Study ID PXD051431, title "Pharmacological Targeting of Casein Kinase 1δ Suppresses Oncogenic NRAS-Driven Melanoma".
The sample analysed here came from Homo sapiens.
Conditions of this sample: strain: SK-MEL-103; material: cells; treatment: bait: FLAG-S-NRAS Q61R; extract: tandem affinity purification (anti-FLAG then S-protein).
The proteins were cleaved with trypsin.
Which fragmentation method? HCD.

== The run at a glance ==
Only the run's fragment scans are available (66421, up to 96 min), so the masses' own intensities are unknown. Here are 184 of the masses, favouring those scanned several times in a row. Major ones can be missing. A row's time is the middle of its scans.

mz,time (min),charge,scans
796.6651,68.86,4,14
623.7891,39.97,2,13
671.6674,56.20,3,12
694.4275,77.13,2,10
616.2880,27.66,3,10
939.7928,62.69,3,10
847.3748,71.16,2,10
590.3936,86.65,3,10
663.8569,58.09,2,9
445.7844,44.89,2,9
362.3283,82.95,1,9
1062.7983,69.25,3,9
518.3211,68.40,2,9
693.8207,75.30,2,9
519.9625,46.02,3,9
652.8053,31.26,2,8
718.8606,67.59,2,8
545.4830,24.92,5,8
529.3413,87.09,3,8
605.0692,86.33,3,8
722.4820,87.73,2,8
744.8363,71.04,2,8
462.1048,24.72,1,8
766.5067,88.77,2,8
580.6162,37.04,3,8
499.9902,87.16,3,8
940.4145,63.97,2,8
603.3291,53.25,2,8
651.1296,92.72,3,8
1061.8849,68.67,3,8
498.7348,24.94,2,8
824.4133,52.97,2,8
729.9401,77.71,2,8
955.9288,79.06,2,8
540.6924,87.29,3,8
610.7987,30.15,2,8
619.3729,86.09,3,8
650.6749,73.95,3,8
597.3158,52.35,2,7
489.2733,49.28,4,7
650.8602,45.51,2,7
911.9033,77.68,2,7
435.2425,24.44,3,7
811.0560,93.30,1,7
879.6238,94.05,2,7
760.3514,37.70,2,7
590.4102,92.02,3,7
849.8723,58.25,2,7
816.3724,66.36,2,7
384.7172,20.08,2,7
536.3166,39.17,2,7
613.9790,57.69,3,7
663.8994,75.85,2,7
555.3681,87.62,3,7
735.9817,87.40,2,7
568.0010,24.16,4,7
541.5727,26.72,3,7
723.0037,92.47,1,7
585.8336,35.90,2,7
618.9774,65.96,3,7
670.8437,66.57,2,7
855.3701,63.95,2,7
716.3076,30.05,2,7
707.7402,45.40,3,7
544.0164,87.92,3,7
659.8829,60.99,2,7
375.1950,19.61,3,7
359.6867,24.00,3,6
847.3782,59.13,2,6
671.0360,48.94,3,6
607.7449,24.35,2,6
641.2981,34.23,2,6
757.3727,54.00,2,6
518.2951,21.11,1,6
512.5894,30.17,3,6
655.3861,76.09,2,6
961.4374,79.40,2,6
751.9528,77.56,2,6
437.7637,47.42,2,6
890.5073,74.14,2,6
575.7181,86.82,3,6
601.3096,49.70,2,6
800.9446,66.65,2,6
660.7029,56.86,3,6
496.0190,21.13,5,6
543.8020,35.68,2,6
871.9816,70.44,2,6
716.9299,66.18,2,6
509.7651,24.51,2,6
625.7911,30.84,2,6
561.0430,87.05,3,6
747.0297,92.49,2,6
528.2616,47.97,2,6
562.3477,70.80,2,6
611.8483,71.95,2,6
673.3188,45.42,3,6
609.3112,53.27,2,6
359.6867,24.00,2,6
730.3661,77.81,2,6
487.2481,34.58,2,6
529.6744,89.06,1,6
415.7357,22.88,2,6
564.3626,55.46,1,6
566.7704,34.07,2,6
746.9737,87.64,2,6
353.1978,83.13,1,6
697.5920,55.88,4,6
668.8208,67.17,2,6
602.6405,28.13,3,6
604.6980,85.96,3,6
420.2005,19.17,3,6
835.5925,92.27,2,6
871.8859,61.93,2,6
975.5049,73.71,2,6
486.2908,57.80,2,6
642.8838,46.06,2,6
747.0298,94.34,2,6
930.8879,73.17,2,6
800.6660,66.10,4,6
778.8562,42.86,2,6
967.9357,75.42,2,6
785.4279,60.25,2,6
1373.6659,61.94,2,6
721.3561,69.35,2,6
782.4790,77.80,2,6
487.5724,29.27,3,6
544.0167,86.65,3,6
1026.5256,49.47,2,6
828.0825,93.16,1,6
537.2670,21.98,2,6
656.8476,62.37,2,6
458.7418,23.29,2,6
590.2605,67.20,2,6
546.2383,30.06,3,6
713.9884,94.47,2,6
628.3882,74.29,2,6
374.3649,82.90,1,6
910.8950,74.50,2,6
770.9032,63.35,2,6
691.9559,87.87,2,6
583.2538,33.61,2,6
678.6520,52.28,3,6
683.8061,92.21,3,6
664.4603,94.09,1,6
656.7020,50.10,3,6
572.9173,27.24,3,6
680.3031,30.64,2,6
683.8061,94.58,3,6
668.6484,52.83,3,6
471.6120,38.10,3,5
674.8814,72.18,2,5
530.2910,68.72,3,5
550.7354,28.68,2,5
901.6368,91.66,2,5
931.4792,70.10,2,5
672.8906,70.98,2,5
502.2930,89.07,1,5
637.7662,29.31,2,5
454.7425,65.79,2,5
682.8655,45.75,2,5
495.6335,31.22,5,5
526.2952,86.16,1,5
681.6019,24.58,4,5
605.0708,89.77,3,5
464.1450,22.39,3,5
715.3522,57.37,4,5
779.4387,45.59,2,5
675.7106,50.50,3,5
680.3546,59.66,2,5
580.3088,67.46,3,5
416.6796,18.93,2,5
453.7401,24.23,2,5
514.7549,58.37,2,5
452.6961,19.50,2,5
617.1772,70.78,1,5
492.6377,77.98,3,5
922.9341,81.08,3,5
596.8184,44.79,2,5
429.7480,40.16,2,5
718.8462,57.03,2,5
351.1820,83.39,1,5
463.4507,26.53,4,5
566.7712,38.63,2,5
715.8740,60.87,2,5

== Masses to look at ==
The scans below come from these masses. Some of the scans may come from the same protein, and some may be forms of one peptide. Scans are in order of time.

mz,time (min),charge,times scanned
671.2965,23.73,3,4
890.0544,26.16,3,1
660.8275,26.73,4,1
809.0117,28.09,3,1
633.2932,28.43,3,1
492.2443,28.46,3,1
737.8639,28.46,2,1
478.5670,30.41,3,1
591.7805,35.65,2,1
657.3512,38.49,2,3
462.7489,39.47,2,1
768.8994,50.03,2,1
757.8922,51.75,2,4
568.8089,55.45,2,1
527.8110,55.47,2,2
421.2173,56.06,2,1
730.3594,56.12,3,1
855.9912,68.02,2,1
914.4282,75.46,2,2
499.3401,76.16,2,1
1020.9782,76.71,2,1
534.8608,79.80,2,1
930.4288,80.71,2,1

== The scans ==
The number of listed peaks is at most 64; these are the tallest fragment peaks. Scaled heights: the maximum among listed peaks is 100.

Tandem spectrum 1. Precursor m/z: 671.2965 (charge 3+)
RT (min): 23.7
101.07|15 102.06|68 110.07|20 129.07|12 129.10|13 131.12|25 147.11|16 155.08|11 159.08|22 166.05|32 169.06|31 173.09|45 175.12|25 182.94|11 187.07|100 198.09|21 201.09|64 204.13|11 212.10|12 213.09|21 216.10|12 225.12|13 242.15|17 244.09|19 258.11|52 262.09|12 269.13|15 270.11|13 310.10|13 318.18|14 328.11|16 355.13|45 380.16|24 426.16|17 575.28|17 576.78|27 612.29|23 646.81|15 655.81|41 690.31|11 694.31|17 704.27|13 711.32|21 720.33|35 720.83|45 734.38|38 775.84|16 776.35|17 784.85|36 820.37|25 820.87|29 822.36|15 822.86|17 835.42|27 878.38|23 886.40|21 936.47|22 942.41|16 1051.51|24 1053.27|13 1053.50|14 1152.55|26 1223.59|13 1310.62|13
Explained peaks: {"b(2)": 187.07, "a(1)": 102.06, "int EA": 201.09, "int GEA": 258.11, "int AT": 173.09, "y(13)^2+i": 720.83, "b(4)-H2O": 355.13, "y(12)^2": 655.81, "y(6)": 734.38, "y(14)^2": 784.85, "y(13)^2": 720.33, "b(2)-H2O": 169.06, "y(15)^2+i": 820.87, "y(7)": 835.42, "y(10)^2": 576.78, "y(10)": 1152.55, "y(1)": 175.12, "y(15)^2": 820.37, "y(9)": 1051.51, "y(11)^2": 612.29, "y(8)": 936.47, "a(2)": 159.08, "y(13)-H2O^2": 711.32, "b(3)": 244.09, "y(14)-NH3^2": 776.35, "b(5)-H2O": 426.16, "y(14)-H2O^2": 775.84, "y(12)-H2O^2": 646.81, "y(11)": 1223.59, "y(12)": 1310.62, "a(3)": 216.10, "int AT-H2O": 155.08}
Putative peptide: EGGEAEESATDTTSETNKR
Confidence: secure
From: Phosphoprotein associated with glycosphingolipid-enriched microdomains 1 (PAG1, Q9NWQ8)

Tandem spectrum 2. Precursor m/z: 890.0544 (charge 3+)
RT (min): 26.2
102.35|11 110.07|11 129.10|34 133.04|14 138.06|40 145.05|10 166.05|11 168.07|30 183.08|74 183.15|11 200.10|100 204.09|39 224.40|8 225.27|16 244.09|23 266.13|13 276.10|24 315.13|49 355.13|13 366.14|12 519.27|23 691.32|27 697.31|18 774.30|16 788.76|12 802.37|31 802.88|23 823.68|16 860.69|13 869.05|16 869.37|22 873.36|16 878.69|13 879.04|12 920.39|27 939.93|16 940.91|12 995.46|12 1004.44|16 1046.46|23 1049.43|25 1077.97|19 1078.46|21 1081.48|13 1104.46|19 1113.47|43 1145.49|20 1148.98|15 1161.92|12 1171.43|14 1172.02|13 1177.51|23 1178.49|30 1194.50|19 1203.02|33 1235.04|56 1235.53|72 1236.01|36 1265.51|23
Explained peaks: {"b(2)": 200.10, "b(2)-NH3": 183.08, "y(23)^2": 1235.04, "b(3)": 315.13, "y(20)^2": 1113.47, "y(1)-H2O": 129.10, "y(23)-CH4SO^2": 1203.02, "y(15)^2": 802.37, "y(11)": 1178.49, "y(9)": 920.39, "y(6)": 691.32, "y(10)": 1049.43, "int M(+15.99)Q": 276.10, "y(4)": 519.27, "int QD": 244.09, "y(22)^2": 1177.51, "y(12)": 1265.51, "y(20)-H2O^2": 1104.46, "y(19)^2": 1077.97, "y(13)^2": 697.31, "y(17)^2": 939.93, "y(18)^2": 1004.44, "y(21)^2": 1148.98, "y(20)-CH4SO^2": 1081.48, "b(4)-NH3": 355.13, "y(18)-H2O^2": 995.46}
Putative peptide: AQDGAAM(+15.99)EM(+15.99)QPLKSEEGGDGDEKDK
Confidence: secure
From: Plasma membrane calcium-transporting ATPase 1 (ATP2B1, P20020)

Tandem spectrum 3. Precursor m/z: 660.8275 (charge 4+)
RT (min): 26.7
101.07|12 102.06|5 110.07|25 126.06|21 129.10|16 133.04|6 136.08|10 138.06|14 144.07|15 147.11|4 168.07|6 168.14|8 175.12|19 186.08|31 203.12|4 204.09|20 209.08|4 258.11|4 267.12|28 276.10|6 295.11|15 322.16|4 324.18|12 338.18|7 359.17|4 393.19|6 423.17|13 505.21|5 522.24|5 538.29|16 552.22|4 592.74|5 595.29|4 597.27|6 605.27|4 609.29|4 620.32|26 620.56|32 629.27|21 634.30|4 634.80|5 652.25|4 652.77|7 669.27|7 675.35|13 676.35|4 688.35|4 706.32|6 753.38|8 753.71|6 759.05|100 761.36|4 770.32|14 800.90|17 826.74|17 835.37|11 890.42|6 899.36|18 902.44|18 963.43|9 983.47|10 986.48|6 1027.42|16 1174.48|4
Explained peaks: none
Putative peptide: unidentified

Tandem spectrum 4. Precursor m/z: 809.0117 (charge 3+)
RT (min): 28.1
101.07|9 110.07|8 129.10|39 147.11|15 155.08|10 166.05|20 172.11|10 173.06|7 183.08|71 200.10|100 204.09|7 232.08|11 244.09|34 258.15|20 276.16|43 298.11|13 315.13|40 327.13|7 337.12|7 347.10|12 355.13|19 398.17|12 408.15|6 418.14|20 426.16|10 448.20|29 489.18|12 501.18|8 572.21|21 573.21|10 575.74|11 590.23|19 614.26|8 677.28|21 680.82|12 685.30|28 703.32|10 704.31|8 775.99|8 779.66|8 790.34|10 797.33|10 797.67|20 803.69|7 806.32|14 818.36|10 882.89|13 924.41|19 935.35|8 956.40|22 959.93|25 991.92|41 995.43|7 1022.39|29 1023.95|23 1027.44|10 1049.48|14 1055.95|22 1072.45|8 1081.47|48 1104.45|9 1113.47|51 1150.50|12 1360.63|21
Compared with scan 2, this peptide measures about 243.13 Da lighter. Recurring here: that scan's b(2) and b(3). Moved by the same mass, divided by the ion's charge: that scan's y(6) to 448.20 (y(4) here), y(9) to 677.28 (y(7) here), y(10) to 806.32 (y(8) here), y(12) to 1022.39 (y(10) here), y(13)^2 to 575.74 (y(11)^2 here).
Explained peaks: {"b(2)": 200.10, "b(2)-NH3": 183.08, "y(21)^2": 1113.47, "y(21)-CH4SO^2": 1081.47, "y(2)": 276.16, "y(18)^2": 991.92, "b(3)": 315.13, "y(1)-H2O": 129.10, "int QD": 244.09, "y(10)": 1022.39, "y(4)": 448.20, "y(18)-CH4SO^2": 959.93, "y(20)-CH4SO^2": 1023.95, "y(17)^2": 956.40, "y(20)^2": 1055.95, "y(7)": 677.28, "y(13)": 1360.63, "y(2)-H2O": 258.15, "y(17)-CH4SO^2": 924.41, "b(4)-NH3": 355.13, "y(1)": 147.11, "y(8)": 806.32, "y(16)^2": 882.89, "b(3)-NH3": 298.11, "y(11)": 1150.50, "y(13)^2": 680.82, "y(11)^2": 575.74, "b(5)-NH3": 426.16, "a(2)": 172.11, "y(19)^2": 1027.44, "y(15)^2": 818.36, "imm(Q)": 101.07, "int DG": 173.06}
Putative peptide: AQDGAAM(+15.99)EM(+15.99)QPLKSEEGGDGDEK
Confidence: secure
From: Plasma membrane calcium-transporting ATPase 1 (ATP2B1, P20020)

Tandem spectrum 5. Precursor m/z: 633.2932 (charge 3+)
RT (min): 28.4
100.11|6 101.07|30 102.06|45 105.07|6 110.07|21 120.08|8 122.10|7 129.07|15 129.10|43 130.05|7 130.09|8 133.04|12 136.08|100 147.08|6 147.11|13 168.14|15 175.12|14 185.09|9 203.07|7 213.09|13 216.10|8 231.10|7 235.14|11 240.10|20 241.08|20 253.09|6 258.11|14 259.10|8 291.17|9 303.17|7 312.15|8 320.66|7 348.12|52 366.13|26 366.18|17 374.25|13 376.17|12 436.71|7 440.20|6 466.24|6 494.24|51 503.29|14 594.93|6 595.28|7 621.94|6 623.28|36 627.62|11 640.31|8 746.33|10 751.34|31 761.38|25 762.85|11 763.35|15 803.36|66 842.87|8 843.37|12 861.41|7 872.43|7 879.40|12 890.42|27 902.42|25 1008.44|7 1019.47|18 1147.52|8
Explained peaks: none
Putative peptide: unidentified

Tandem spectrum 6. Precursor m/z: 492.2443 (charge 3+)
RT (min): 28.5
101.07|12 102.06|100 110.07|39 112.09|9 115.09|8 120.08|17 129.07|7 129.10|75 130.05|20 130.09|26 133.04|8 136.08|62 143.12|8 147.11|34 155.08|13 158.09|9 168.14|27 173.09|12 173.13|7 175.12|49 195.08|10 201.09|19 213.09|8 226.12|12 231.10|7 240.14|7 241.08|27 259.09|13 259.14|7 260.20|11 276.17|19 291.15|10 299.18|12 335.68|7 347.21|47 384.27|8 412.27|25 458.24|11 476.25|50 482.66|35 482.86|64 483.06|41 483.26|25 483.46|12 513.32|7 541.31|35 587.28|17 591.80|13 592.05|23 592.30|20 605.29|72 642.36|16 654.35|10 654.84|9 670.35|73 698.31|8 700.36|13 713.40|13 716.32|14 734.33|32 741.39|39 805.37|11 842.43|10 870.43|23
Explained peaks: {"imm(E)": 102.06, "b(5)": 670.35, "y(5)": 605.29, "y(4)": 476.25, "y(1)": 175.12, "y(3)": 347.21, "b(6)": 741.39, "b(4)": 541.31, "y(6)": 734.33, "b(3)": 412.27, "b(7)": 870.43, "y(2)": 276.17, "y(5)-H2O": 587.28, "a(5)": 642.36, "y(6)-H2O": 716.32, "a(6)": 713.40, "imm(Q)": 101.07, "b(2)": 299.18, "y(4)-H2O": 458.24, "y(7)": 805.37, "a(7)": 842.43, "imm(R-NH3)": 112.09, "y(1)-NH3": 158.09, "a(3)": 384.27, "a(4)": 513.32, "y(2)-NH3": 259.14, "b(5)^2": 335.68}
Putative peptide: R(+14.02)QLEEAEEEATR
Confidence: probable
From: Myosin-10 (MYH10, P35580)

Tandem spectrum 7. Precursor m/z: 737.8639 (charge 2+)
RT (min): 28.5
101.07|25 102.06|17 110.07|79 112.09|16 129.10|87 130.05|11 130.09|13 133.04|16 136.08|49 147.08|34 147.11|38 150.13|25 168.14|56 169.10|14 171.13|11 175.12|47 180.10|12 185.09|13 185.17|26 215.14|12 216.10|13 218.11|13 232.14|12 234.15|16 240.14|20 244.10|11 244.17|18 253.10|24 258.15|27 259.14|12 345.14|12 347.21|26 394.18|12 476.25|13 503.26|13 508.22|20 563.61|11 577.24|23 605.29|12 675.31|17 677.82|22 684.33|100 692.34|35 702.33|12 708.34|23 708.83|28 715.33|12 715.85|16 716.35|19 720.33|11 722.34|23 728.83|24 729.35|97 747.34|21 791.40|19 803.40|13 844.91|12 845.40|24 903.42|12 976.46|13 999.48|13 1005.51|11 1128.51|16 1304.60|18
Explained peaks: {"precursor-NH3^2": 729.35, "y(1)": 175.12, "y(3)": 347.21, "imm(Q)": 101.07, "y(11)": 1304.60, "imm(E)": 102.06, "imm(R-NH3)": 112.09, "b(9)": 1128.51, "y(4)": 476.25, "b(8)": 999.48, "y(2)-NH3": 259.14, "y(5)": 605.29}
Putative peptide: R(+14.02)QLEEAEEEATR
Confidence: uncertain
From: Myosin-10 (MYH10, P35580), if the peptide is right

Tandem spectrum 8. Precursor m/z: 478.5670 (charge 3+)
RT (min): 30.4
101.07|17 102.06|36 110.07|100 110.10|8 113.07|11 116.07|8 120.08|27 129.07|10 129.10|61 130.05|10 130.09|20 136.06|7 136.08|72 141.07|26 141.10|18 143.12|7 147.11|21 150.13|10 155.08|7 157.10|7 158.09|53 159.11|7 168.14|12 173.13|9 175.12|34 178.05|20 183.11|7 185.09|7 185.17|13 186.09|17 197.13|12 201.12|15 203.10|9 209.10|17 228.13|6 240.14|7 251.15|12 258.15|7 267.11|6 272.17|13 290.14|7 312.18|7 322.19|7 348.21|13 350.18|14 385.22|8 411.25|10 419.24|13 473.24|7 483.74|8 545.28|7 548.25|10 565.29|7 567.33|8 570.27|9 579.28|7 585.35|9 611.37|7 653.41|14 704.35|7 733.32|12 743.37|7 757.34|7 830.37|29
Explained peaks: {"imm(H)": 110.07, "imm(Y)": 136.08, "a(2)": 158.09, "y(1)-H2O": 102.06, "y(7)": 830.37, "b(2)": 186.09, "int PLH": 348.21, "int APLH": 419.24, "y(6)": 733.32, "int PPSEH": 548.25, "int LHA": 322.19}
Putative peptide: NAPLHAPPSEHYT
Confidence: uncertain
Close rivals: LSGEEGQPSSSEVK - outside chance
More than one sequence is compatible with the scan.
From: Plasma membrane calcium-transporting ATPase 1 (ATP2B1, P20020), if the peptide is right

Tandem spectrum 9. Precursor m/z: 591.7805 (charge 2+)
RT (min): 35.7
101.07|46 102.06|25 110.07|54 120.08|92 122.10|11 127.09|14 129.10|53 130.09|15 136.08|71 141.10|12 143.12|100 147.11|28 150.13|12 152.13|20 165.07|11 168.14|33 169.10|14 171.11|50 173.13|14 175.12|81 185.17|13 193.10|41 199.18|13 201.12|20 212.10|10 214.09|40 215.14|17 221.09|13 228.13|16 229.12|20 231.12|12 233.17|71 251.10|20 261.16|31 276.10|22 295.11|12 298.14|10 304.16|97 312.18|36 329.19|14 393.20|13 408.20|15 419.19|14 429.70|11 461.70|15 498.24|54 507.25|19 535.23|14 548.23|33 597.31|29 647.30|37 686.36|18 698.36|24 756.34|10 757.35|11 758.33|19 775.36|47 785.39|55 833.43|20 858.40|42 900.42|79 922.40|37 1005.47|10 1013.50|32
Explained peaks: {"y(2)": 304.16, "imm(F)": 120.08, "y(1)": 175.12, "a(2)": 233.17, "y(6)": 775.36, "imm(Q)": 101.07, "y(7)-CH4SO": 858.40, "y(5)": 647.30, "y(7)": 922.40, "y(4)": 548.23, "b(2)": 261.16, "imm(E)": 102.06, "y(6)-NH3": 758.33, "y(7)^2": 461.70, "b(3)": 408.20, "y(3)": 419.19, "y(8)^2": 535.23, "y(7)-CH4SO^2": 429.70, "y(6)-H2O": 757.35, "y(8)-CH4SO": 1005.47}
Putative peptide: IFM(+15.99)QVEDER
Confidence: secure
From: Myosin-10 (MYH10, P35580)

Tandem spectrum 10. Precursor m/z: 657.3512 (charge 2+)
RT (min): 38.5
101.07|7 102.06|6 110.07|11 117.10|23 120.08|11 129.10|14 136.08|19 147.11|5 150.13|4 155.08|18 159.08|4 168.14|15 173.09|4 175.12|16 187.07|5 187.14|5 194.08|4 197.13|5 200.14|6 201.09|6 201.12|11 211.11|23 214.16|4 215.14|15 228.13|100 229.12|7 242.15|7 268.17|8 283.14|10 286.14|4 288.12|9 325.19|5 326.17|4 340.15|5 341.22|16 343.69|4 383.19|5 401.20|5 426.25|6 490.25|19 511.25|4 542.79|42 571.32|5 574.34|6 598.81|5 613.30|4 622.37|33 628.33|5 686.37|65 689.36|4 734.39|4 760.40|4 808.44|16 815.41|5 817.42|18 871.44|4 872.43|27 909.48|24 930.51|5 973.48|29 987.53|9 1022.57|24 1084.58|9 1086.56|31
Explained peaks: {"b(2)": 228.13, "y(6)": 686.37, "y(6)-CH4SO": 622.37, "y(10)": 1086.56, "y(9)": 973.48, "y(8)": 872.43, "y(9)-CH4SO": 909.48, "y(10)-CH4SO": 1022.57, "b(2)-NH3": 211.11, "y(4)": 490.25, "y(1)": 175.12, "b(3)": 341.22, "y(8)-CH4SO": 808.44, "int LT": 215.14, "int TGE": 288.12, "imm(Q)": 101.07, "int QL": 242.15, "y(4)-CH4SO": 426.25, "a(2)": 200.14, "imm(E)": 102.06, "y(7)": 815.41, "int LTGE": 401.20, "int GE": 187.07, "int PV": 197.13, "b(6)": 628.33, "int GEPV": 383.19, "y(11)-H2O^2": 598.81, "int LT-CO": 187.14, "y(6)^2": 343.69, "int EPV": 326.17, "int QL-CO": 214.16, "int TG": 159.08}
Putative peptide: VQLTGEPVPM(+15.99)AR
Confidence: secure
From: Poliovirus receptor (PVR, P15151)

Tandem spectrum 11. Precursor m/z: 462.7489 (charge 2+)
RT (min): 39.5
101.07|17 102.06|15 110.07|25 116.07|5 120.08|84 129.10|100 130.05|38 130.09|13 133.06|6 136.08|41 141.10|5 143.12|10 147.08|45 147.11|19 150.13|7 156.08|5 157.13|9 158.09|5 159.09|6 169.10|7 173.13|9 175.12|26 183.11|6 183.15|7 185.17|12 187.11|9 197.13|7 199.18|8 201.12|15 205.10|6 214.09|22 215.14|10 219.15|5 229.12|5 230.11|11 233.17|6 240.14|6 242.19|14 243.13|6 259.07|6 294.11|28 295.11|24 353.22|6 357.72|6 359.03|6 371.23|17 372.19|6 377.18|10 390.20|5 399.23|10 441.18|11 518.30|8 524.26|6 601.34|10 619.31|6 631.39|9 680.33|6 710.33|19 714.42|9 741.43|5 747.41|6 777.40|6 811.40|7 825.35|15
Explained peaks: {"imm(F)": 120.08, "y(1)": 147.08, "y(1)-NH3": 130.05, "y(2)": 294.11, "imm(Q)": 101.07, "b(3)": 371.23, "imm(E)": 102.06, "b(2)": 242.19, "y(2)-CH4SO": 230.11, "y(3)": 441.18, "y(3)-CH4SO": 377.18, "b(5)": 631.39, "b(6)-CH4SO": 714.42, "int KEIF": 518.30, "y(6)": 811.40, "y(5)-CH4SO": 619.31, "int EIF-H2O": 372.19, "b(3)-H2O": 353.22, "int EIF": 390.20}
Putative peptide: LKEIFM(+15.99)Q
Confidence: secure
From: Myosin-10 (MYH10, P35580)

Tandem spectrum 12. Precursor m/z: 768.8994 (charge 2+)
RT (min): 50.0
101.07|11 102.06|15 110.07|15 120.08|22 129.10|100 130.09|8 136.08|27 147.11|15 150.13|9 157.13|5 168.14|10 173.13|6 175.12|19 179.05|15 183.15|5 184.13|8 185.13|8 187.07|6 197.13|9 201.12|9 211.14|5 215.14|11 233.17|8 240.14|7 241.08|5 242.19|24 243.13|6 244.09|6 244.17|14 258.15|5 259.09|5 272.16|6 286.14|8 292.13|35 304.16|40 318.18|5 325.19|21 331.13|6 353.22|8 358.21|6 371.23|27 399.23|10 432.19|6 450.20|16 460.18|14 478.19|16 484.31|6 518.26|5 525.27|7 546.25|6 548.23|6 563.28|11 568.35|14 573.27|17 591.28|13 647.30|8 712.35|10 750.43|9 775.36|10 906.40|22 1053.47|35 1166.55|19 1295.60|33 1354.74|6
Against scan 9, the neutral mass is about 354.24 Da heavier. The peaks in common include that scan's y(1), y(2), y(4), y(5) and y(6). Shifted by that mass, divided by the ion's charge: scan 9's y(8)^2 to 712.35 (y(11)^2 here).
Explained peaks: {"y(2)": 304.16, "y(8)": 1053.47, "y(10)": 1295.60, "b(3)": 371.23, "b(2)": 242.19, "imm(F)": 120.08, "y(7)": 906.40, "y(1)": 175.12, "y(9)": 1166.55, "imm(E)": 102.06, "imm(Q)": 101.07, "y(11)^2": 712.35, "y(6)": 775.36, "y(5)": 647.30, "b(3)-H2O": 353.22, "b(4)": 484.31, "y(4)": 548.23}
Putative peptide: LKEIFMQVEDER
Confidence: secure
From: Myosin-10 (MYH10, P35580)

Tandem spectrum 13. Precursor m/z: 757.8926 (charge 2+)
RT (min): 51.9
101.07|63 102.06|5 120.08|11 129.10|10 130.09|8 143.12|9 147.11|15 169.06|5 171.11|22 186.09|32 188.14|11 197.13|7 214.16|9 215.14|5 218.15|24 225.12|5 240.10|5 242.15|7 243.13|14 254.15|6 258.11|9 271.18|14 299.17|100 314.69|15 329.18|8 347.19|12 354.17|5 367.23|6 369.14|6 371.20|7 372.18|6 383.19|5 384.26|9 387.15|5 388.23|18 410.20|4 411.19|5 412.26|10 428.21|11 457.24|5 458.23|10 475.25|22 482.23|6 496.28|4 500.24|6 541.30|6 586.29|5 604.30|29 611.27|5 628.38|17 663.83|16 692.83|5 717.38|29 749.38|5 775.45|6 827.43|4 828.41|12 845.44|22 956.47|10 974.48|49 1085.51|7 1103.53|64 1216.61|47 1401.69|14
Explained peaks: {"b(3)": 299.17, "y(9)": 1103.53, "imm(Q)": 101.07, "y(8)": 974.48, "y(10)": 1216.61, "int GQ": 186.09, "y(5)": 604.30, "y(6)": 717.38, "y(2)": 218.15, "y(7)": 845.44, "y(4)": 475.25, "b(2)": 171.11, "y(11)-H2O^2": 663.83, "y(1)": 147.11, "int LE": 243.13, "a(3)": 271.18, "y(12)": 1401.69, "y(3)": 347.19, "y(7)-NH3": 828.41, "int GQLE": 428.21, "b(4)": 412.26, "y(4)-NH3": 458.23, "y(1)-H2O": 129.10, "y(8)-H2O": 956.47, "a(4)": 384.26, "a(2)": 143.12, "int QL-CO": 214.16, "int EQ": 258.11, "y(3)-H2O": 329.18, "y(1)-NH3": 130.09, "y(9)-H2O": 1085.51, "int QL": 242.15, "int QLE": 371.20, "int EEQ-H2O": 369.14, "b(5)": 541.30, "int LEE": 372.18, "int QLEE": 500.24, "y(5)-H2O": 586.29, "int EEQ": 387.15, "int LE-CO": 215.14, "imm(E)": 102.06, "y(4)-H2O": 457.24, "int LEE-H2O": 354.17, "y(12)-NH3^2": 692.83, "int EQ-H2O": 240.10, "precursor-NH3^2": 749.38, "int LE-H2O": 225.12, "y(7)-H2O": 827.43}
Putative peptide: IGQLEEQLEQEAK
Confidence: secure
From: Myosin-10 (MYH10, P35580)

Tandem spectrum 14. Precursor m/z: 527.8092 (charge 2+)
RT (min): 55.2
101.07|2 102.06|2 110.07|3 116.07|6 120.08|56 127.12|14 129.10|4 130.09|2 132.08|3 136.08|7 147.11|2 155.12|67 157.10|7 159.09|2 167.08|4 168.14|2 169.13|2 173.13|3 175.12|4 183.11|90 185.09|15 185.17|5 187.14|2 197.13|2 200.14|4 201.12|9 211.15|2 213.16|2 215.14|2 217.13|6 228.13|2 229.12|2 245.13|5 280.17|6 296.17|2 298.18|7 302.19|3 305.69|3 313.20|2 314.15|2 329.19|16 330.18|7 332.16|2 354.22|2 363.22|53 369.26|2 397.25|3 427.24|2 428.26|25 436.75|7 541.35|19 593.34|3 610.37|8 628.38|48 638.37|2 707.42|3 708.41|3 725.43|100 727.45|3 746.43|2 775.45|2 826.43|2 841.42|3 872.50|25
Explained peaks: {"b(2)-H2O": 183.11, "imm(F)": 120.08, "b(2)": 201.12, "y(6)": 610.37, "b(3)": 298.18, "b(3)-H2O": 280.17, "y(1)": 175.12, "y(6)^2": 305.69, "a(2)": 173.13, "y(6)-NH3": 593.34, "b(4)-H2O": 427.24}
Putative peptide: SLPFPAPGLR
Confidence: probable
From: Isoform 2 of Protein LRATD1 (LRATD1, Q96KN4-2)

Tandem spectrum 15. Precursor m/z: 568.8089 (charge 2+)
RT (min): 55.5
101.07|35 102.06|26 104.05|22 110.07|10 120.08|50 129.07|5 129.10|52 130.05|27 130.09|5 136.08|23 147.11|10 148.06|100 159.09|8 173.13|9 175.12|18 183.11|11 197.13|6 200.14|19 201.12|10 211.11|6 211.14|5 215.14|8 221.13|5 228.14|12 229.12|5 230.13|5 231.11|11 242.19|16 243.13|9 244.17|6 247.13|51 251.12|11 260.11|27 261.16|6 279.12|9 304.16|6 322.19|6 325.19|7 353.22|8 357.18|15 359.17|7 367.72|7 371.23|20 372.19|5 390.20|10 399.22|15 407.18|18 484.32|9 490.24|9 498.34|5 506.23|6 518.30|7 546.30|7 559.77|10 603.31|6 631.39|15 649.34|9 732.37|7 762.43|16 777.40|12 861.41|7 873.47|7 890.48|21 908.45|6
Relative to scan 12, this peptide measures about 400.18 Da lighter. Recurring here: that scan's b(2), b(3) and b(4).
Explained peaks: {"y(1)": 148.06, "y(2)": 247.13, "imm(F)": 120.08, "imm(Q)": 101.07, "y(1)-H2O": 130.05, "int MQ": 260.11, "imm(E)": 102.06, "imm(M)": 104.05, "b(7)": 890.48, "b(3)": 371.23, "int QV-CO": 200.14, "int FMQ": 407.18, "b(2)": 242.19, "b(6)": 762.43, "b(5)": 631.39, "y(3)-H2O": 357.18, "int QV": 228.14, "int FM-CO": 251.12, "b(4)": 484.32, "int EI": 243.13, "int FM": 279.12, "int EI-CO": 215.14, "b(3)-H2O": 353.22, "int MQV": 359.17, "b(7)-NH3": 873.47, "int KEIF": 518.30, "y(4)": 506.23, "int IF": 261.16, "y(2)-H2O": 229.12}
Putative peptide: LKEIFMQVE
Confidence: secure
From: Myosin-10 (MYH10, P35580)

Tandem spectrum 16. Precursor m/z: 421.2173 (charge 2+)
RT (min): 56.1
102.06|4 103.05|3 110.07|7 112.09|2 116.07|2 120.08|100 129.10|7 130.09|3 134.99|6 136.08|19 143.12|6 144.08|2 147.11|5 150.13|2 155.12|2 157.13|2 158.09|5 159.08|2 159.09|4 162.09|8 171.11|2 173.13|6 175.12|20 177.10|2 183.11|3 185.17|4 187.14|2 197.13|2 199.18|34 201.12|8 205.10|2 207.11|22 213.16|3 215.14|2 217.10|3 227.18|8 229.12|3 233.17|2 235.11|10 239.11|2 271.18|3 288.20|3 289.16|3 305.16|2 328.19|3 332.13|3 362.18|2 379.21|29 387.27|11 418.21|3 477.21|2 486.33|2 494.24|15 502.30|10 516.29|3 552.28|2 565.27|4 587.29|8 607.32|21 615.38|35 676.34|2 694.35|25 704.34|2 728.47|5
Explained peaks: {"imm(F)": 120.08, "y(3)": 379.21, "y(6)": 694.35, "a(2)": 207.11, "y(5)": 607.32, "y(1)": 175.12, "y(4)": 494.24, "b(2)": 235.11, "int SL": 201.12, "int SL-CO": 173.13, "y(1)-NH3": 158.09, "int LD": 229.12, "b(2)-H2O": 217.10, "int SL-H2O": 183.11, "int GF-CO": 177.10, "y(6)-H2O": 676.34, "y(3)-NH3": 362.18, "y(4)-NH3": 477.21, "imm(R-NH3)": 112.09, "int GF": 205.10, "y(2)-NH3": 305.16}
Putative peptide: FSLDGFR
Confidence: secure
From: Ectonucleotide pyrophosphatase/phosphodiesterase family member 1 (ENPP1, P22413)

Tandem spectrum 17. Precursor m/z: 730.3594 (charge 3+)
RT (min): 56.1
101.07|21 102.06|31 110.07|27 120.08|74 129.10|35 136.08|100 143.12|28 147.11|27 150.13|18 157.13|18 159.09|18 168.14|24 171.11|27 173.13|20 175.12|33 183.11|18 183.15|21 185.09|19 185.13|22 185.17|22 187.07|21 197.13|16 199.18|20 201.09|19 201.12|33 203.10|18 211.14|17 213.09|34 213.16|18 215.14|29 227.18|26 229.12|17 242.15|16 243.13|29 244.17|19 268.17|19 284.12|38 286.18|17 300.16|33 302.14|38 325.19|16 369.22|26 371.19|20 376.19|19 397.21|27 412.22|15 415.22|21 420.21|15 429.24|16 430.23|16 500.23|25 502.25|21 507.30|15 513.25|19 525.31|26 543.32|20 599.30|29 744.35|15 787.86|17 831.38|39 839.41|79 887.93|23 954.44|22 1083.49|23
Explained peaks: {"y(7)": 839.41, "imm(F)": 120.08, "y(15)^2": 831.38, "b(3)-H2O": 284.12, "b(3)": 302.14, "b(2)-H2O": 213.09, "y(1)": 175.12, "a(1)": 102.06, "b(4)-H2O": 397.21, "imm(H)": 110.07, "y(16)^2": 887.93, "y(9)": 1083.49, "y(8)": 954.44, "imm(Q)": 101.07, "b(4)": 415.22, "y(3)": 376.19, "int TAL-H2O": 268.17, "y(4)": 513.25, "a(2)": 203.10, "y(14)^2": 787.86, "int TAL": 286.18, "y(7)^2": 420.21, "y(13)^2": 744.35}
Putative peptide: ETALLSSGFSLEDPQTHSNR
Confidence: secure
From: Heat shock protein HSP 90-beta (HSP90AB1, P08238)

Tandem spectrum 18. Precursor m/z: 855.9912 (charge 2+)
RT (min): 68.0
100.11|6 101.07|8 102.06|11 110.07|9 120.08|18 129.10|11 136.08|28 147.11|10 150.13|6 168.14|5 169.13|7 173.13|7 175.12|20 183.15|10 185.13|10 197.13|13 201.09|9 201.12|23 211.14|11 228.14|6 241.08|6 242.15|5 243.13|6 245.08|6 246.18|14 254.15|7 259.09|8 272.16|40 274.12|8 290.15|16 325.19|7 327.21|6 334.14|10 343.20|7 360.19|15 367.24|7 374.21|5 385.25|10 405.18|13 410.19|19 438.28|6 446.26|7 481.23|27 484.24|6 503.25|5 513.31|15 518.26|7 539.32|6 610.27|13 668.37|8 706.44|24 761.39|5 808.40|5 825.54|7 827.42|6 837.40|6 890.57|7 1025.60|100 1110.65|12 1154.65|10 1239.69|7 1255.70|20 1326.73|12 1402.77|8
Explained peaks: {"y(9)": 1025.60, "b(3)": 272.16, "b(2)": 201.12, "y(11)": 1255.70, "y(1)": 175.12, "y(9)^2": 513.31, "y(12)": 1326.73, "imm(E)": 102.06, "b(4)": 385.25, "y(10)": 1154.65, "b(7)-H2O": 668.37, "a(2)": 173.13, "b(3)-H2O": 254.15, "b(4)-H2O": 367.24, "b(6)-H2O": 539.32, "b(5)-H2O": 438.28}
Putative peptide: SLALATEPPTESLLLR
Confidence: probable
From: Plasma membrane calcium-transporting ATPase 1 (ATP2B1, P20020) (or a close relative)

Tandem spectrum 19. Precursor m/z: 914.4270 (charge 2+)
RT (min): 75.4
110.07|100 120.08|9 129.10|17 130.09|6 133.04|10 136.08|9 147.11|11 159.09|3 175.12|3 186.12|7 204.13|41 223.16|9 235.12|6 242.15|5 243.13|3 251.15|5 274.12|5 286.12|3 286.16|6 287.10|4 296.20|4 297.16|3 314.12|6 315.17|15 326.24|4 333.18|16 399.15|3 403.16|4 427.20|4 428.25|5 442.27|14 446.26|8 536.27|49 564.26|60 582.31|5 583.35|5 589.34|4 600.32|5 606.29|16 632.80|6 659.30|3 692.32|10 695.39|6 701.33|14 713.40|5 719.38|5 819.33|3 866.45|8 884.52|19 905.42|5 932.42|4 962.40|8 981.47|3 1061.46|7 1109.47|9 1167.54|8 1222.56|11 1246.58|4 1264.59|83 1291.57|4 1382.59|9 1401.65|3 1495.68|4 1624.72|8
Explained peaks: {"imm(H)": 110.07, "y(11)": 1264.59, "b(5)": 564.26, "a(5)": 536.27, "y(2)": 204.13, "y(1)-H2O": 129.10, "y(5)": 606.29, "y(3)": 333.18, "y(3)-H2O": 315.17, "y(12)^2": 701.33, "b(11)": 1222.56, "y(1)": 147.11, "y(12)-H2O^2": 692.32, "imm(C(cam))": 133.04, "imm(F)": 120.08, "b(10)": 1109.47, "b(12)": 1382.59, "int LH-CO": 223.16, "b(9)": 962.40, "y(7)": 866.45, "y(4)": 446.26, "b(14)": 1624.72, "y(10)": 1167.54, "y(2)-H2O": 186.12, "b(3)": 314.12, "y(11)^2": 632.80, "int HP": 235.12, "y(1)-NH3": 130.09, "int LH": 251.15, "y(6)": 719.38, "y(4)-H2O": 428.25, "int LC(+57.02)": 274.12, "precursor-H2O^2": 905.42, "b(13)": 1495.68, "b(4)": 427.20, "int C(+57.02)LE": 403.16, "y(11)-H2O": 1246.58, "int LE": 243.13, "int PGED": 399.15, "y(8)": 981.47, "int PGEDFL": 659.30, "a(3)": 286.12, "y(12)": 1401.65}
Putative peptide: C(+39.99)GILHPGEDFLC(+57.02)LEGK
Confidence: uncertain
Close rivals: C(+39.99)GIIHPGEDFLC(+57.02)LEGK - outside chance
I/L variants: identical fragment masses.
From: Plasma membrane calcium-transporting ATPase 1 (ATP2B1, P20020) (or a close relative), if the peptide is right

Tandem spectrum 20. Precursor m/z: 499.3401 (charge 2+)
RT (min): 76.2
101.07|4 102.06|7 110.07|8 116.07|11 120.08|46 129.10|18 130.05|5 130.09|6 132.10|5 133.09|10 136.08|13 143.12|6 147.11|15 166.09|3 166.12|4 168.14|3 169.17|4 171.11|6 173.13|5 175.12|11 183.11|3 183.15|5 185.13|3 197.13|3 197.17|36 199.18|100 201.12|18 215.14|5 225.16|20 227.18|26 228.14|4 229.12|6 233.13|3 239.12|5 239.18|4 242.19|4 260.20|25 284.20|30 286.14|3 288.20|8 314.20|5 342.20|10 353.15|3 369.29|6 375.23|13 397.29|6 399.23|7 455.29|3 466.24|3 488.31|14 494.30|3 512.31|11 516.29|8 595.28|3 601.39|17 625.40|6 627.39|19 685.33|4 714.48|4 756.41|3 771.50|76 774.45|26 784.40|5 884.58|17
Explained peaks: {"a(2)": 199.18, "y(7)": 771.50, "b(3)": 284.20, "b(2)": 227.18, "y(2)": 260.20, "int LD-CO": 201.12, "y(1)-H2O": 129.10, "y(5)": 601.39, "y(8)": 884.58, "y(1)": 147.11, "y(4)": 488.31, "y(3)": 375.23, "int LLD": 342.20, "int LG-CO": 143.12, "b(4)": 397.29, "int LG": 171.11, "int LD": 229.12, "a(4)": 369.29, "y(1)-NH3": 130.09, "y(6)": 714.48, "y(2)-H2O": 242.19, "int LLLD": 455.29}
Putative peptide: LLGLLLDLK
Confidence: secure
From: Plasma membrane calcium-transporting ATPase 1 (ATP2B1, P20020)

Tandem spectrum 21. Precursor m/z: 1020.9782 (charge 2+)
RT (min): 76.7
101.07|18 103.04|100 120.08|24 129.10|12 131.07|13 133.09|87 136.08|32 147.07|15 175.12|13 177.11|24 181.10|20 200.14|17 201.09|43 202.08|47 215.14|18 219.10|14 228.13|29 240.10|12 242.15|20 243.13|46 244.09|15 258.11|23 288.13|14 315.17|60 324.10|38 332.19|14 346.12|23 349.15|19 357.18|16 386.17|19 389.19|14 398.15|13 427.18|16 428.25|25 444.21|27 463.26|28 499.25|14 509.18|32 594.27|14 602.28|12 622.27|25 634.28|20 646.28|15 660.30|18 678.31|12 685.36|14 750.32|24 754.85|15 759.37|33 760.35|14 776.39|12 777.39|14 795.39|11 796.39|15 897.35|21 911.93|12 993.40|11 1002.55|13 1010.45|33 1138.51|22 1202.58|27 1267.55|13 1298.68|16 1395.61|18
Explained peaks: {"int ISN": 315.17, "y(2)-H2O": 201.09, "b(2)": 324.10, "b(8)": 1010.45, "imm(Y)": 136.08, "b(4)": 509.18, "int SNLE": 444.21, "b(5)": 622.27, "int ISNL": 428.25, "b(6)": 750.32, "int C(+57.02)GQ": 346.12, "b(9)": 1138.51, "b(7)": 897.35, "int QEQ": 386.17, "imm(Q)": 101.07, "b(11)": 1395.61, "int NLE": 357.18, "y(2)": 219.10, "int LQM(+15.99)": 389.19, "a(5)": 594.27, "int IQEQ": 499.25, "b(10)": 1267.55}
Putative peptide: YC(+57.02)GQLQM(+15.99)IQEQISNLEA
Confidence: secure
From: Keratin, type I cytoskeletal 9 (KRT9, P35527) (or a close relative), a common contaminant

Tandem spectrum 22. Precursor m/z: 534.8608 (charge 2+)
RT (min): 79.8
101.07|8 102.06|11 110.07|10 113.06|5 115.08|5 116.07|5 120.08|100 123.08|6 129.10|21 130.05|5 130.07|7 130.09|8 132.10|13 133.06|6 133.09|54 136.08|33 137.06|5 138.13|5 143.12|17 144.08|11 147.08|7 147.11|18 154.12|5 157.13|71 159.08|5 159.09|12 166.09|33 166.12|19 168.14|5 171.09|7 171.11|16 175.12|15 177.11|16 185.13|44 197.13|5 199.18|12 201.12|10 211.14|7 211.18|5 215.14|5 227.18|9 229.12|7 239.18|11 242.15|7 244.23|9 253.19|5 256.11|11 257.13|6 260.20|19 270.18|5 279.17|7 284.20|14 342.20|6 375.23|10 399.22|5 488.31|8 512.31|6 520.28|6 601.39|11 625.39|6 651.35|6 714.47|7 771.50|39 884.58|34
Relative to scan 20, the neutral mass is about 71.04 Da heavier. Shared peaks include scan 20's y(1), y(2), y(3), y(4), y(5), y(7) and y(8).
Explained peaks: {"a(2)": 157.13, "b(2)": 185.13, "y(7)": 771.50, "y(8)": 884.58, "y(1)-H2O": 129.10, "y(2)": 260.20, "y(1)": 147.11, "int LLG": 284.20, "y(5)": 601.39, "y(3)": 375.23, "y(1)-NH3": 130.09, "y(4)": 488.31, "int LLD": 342.20}
Putative peptide: ALLGLLLDLK
Confidence: secure
From: Plasma membrane calcium-transporting ATPase 1 (ATP2B1, P20020)

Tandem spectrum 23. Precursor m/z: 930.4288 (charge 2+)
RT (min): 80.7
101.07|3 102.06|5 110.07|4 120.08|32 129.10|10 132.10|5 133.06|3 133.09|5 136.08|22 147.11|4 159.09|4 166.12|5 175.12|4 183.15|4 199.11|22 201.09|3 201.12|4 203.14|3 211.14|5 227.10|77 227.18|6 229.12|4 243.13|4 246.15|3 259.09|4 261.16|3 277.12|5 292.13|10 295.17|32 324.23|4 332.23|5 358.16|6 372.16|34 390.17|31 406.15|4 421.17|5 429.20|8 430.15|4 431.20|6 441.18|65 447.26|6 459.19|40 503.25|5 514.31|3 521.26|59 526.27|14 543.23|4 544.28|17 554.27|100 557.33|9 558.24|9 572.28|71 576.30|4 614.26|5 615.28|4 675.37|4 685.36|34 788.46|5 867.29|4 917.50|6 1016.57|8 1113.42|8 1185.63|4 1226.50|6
Explained peaks: {"y(4)": 521.26, "imm(F)": 120.08, "y(2)": 295.17, "imm(Y)": 136.08, "b(9)": 1113.42, "b(10)": 1226.50, "imm(E)": 102.06, "a(3)": 332.23, "y(1)": 132.10, "y(4)-H2O": 503.25}
Putative peptide: VFIM(+15.99)DSC(+57.02)DELIPEYL
Confidence: favoured
From: Heat shock protein HSP 90-beta (HSP90AB1, P08238) (or a close relative), if the peptide is right

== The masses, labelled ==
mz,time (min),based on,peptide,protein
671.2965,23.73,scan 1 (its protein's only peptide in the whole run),EGGEAEESATDTTSETNKR,PAG1 (rests on one peptide)
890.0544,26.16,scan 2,AQDGAAM(+15.99)EM(+15.99)QPLKSEEGGDGDEKDK,ATP2B1
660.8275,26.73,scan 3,not assigned,-
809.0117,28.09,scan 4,AQDGAAM(+15.99)EM(+15.99)QPLKSEEGGDGDEK,ATP2B1
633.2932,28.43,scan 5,not assigned,-
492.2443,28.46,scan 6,R(+14.02)QLEEAEEEATR,MYH10
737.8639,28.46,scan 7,R(+14.02)QLEEAEEEATR (only a guess),"MYH10, if the peptide is right"
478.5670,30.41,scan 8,NAPLHAPPSEHYT (uncertain),"ATP2B1, if the peptide is right"
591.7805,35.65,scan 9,IFM(+15.99)QVEDER,MYH10
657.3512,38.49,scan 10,VQLTGEPVPM(+15.99)AR,PVR
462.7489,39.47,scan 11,LKEIFM(+15.99)Q,MYH10
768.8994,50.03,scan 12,LKEIFMQVEDER,MYH10
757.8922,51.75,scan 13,IGQLEEQLEQEAK,MYH10
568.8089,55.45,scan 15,LKEIFMQVE,MYH10
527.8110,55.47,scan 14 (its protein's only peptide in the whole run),SLPFPAPGLR,LRATD1 (rests on one peptide)
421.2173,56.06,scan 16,FSLDGFR,ENPP1
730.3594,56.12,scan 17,ETALLSSGFSLEDPQTHSNR,HSP90AB1
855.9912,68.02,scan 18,SLALATEPPTESLLLR,ATP2B1 (or a close relative)
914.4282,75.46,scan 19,C(+39.99)GILHPGEDFLC(+57.02)LEGK (uncertain),"ATP2B1 (or a close relative), if the peptide is right"
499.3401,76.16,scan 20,LLGLLLDLK,ATP2B1
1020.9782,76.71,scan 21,YC(+57.02)GQLQM(+15.99)IQEQISNLEA,"KRT9 (or a close relative), a contaminant"
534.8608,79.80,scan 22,ALLGLLLDLK,ATP2B1
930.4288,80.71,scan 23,VFIM(+15.99)DSC(+57.02)DELIPEYL (uncertain),"HSP90AB1 (or a close relative), if the peptide is right"

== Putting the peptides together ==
- Scans 2, 4, 18, 20 and 22: 5 peptides of Plasma membrane calcium-transporting ATPase 1 (ATP2B1, P20020). These scans cover residues 325-349, 548-557 and 899-914 of its 1220 residues. 1 of the peptides could also come from a close relative. Scans 8 and 19 may belong here too.
- Scans 6, 9, 11, 12, 13 and 15: 6 peptides of Myosin-10 (MYH10, P35580). These scans cover residues 1823-1835, 1851-1862 and 1884-1895 of its 1976 residues. Scan 7 may belong here too.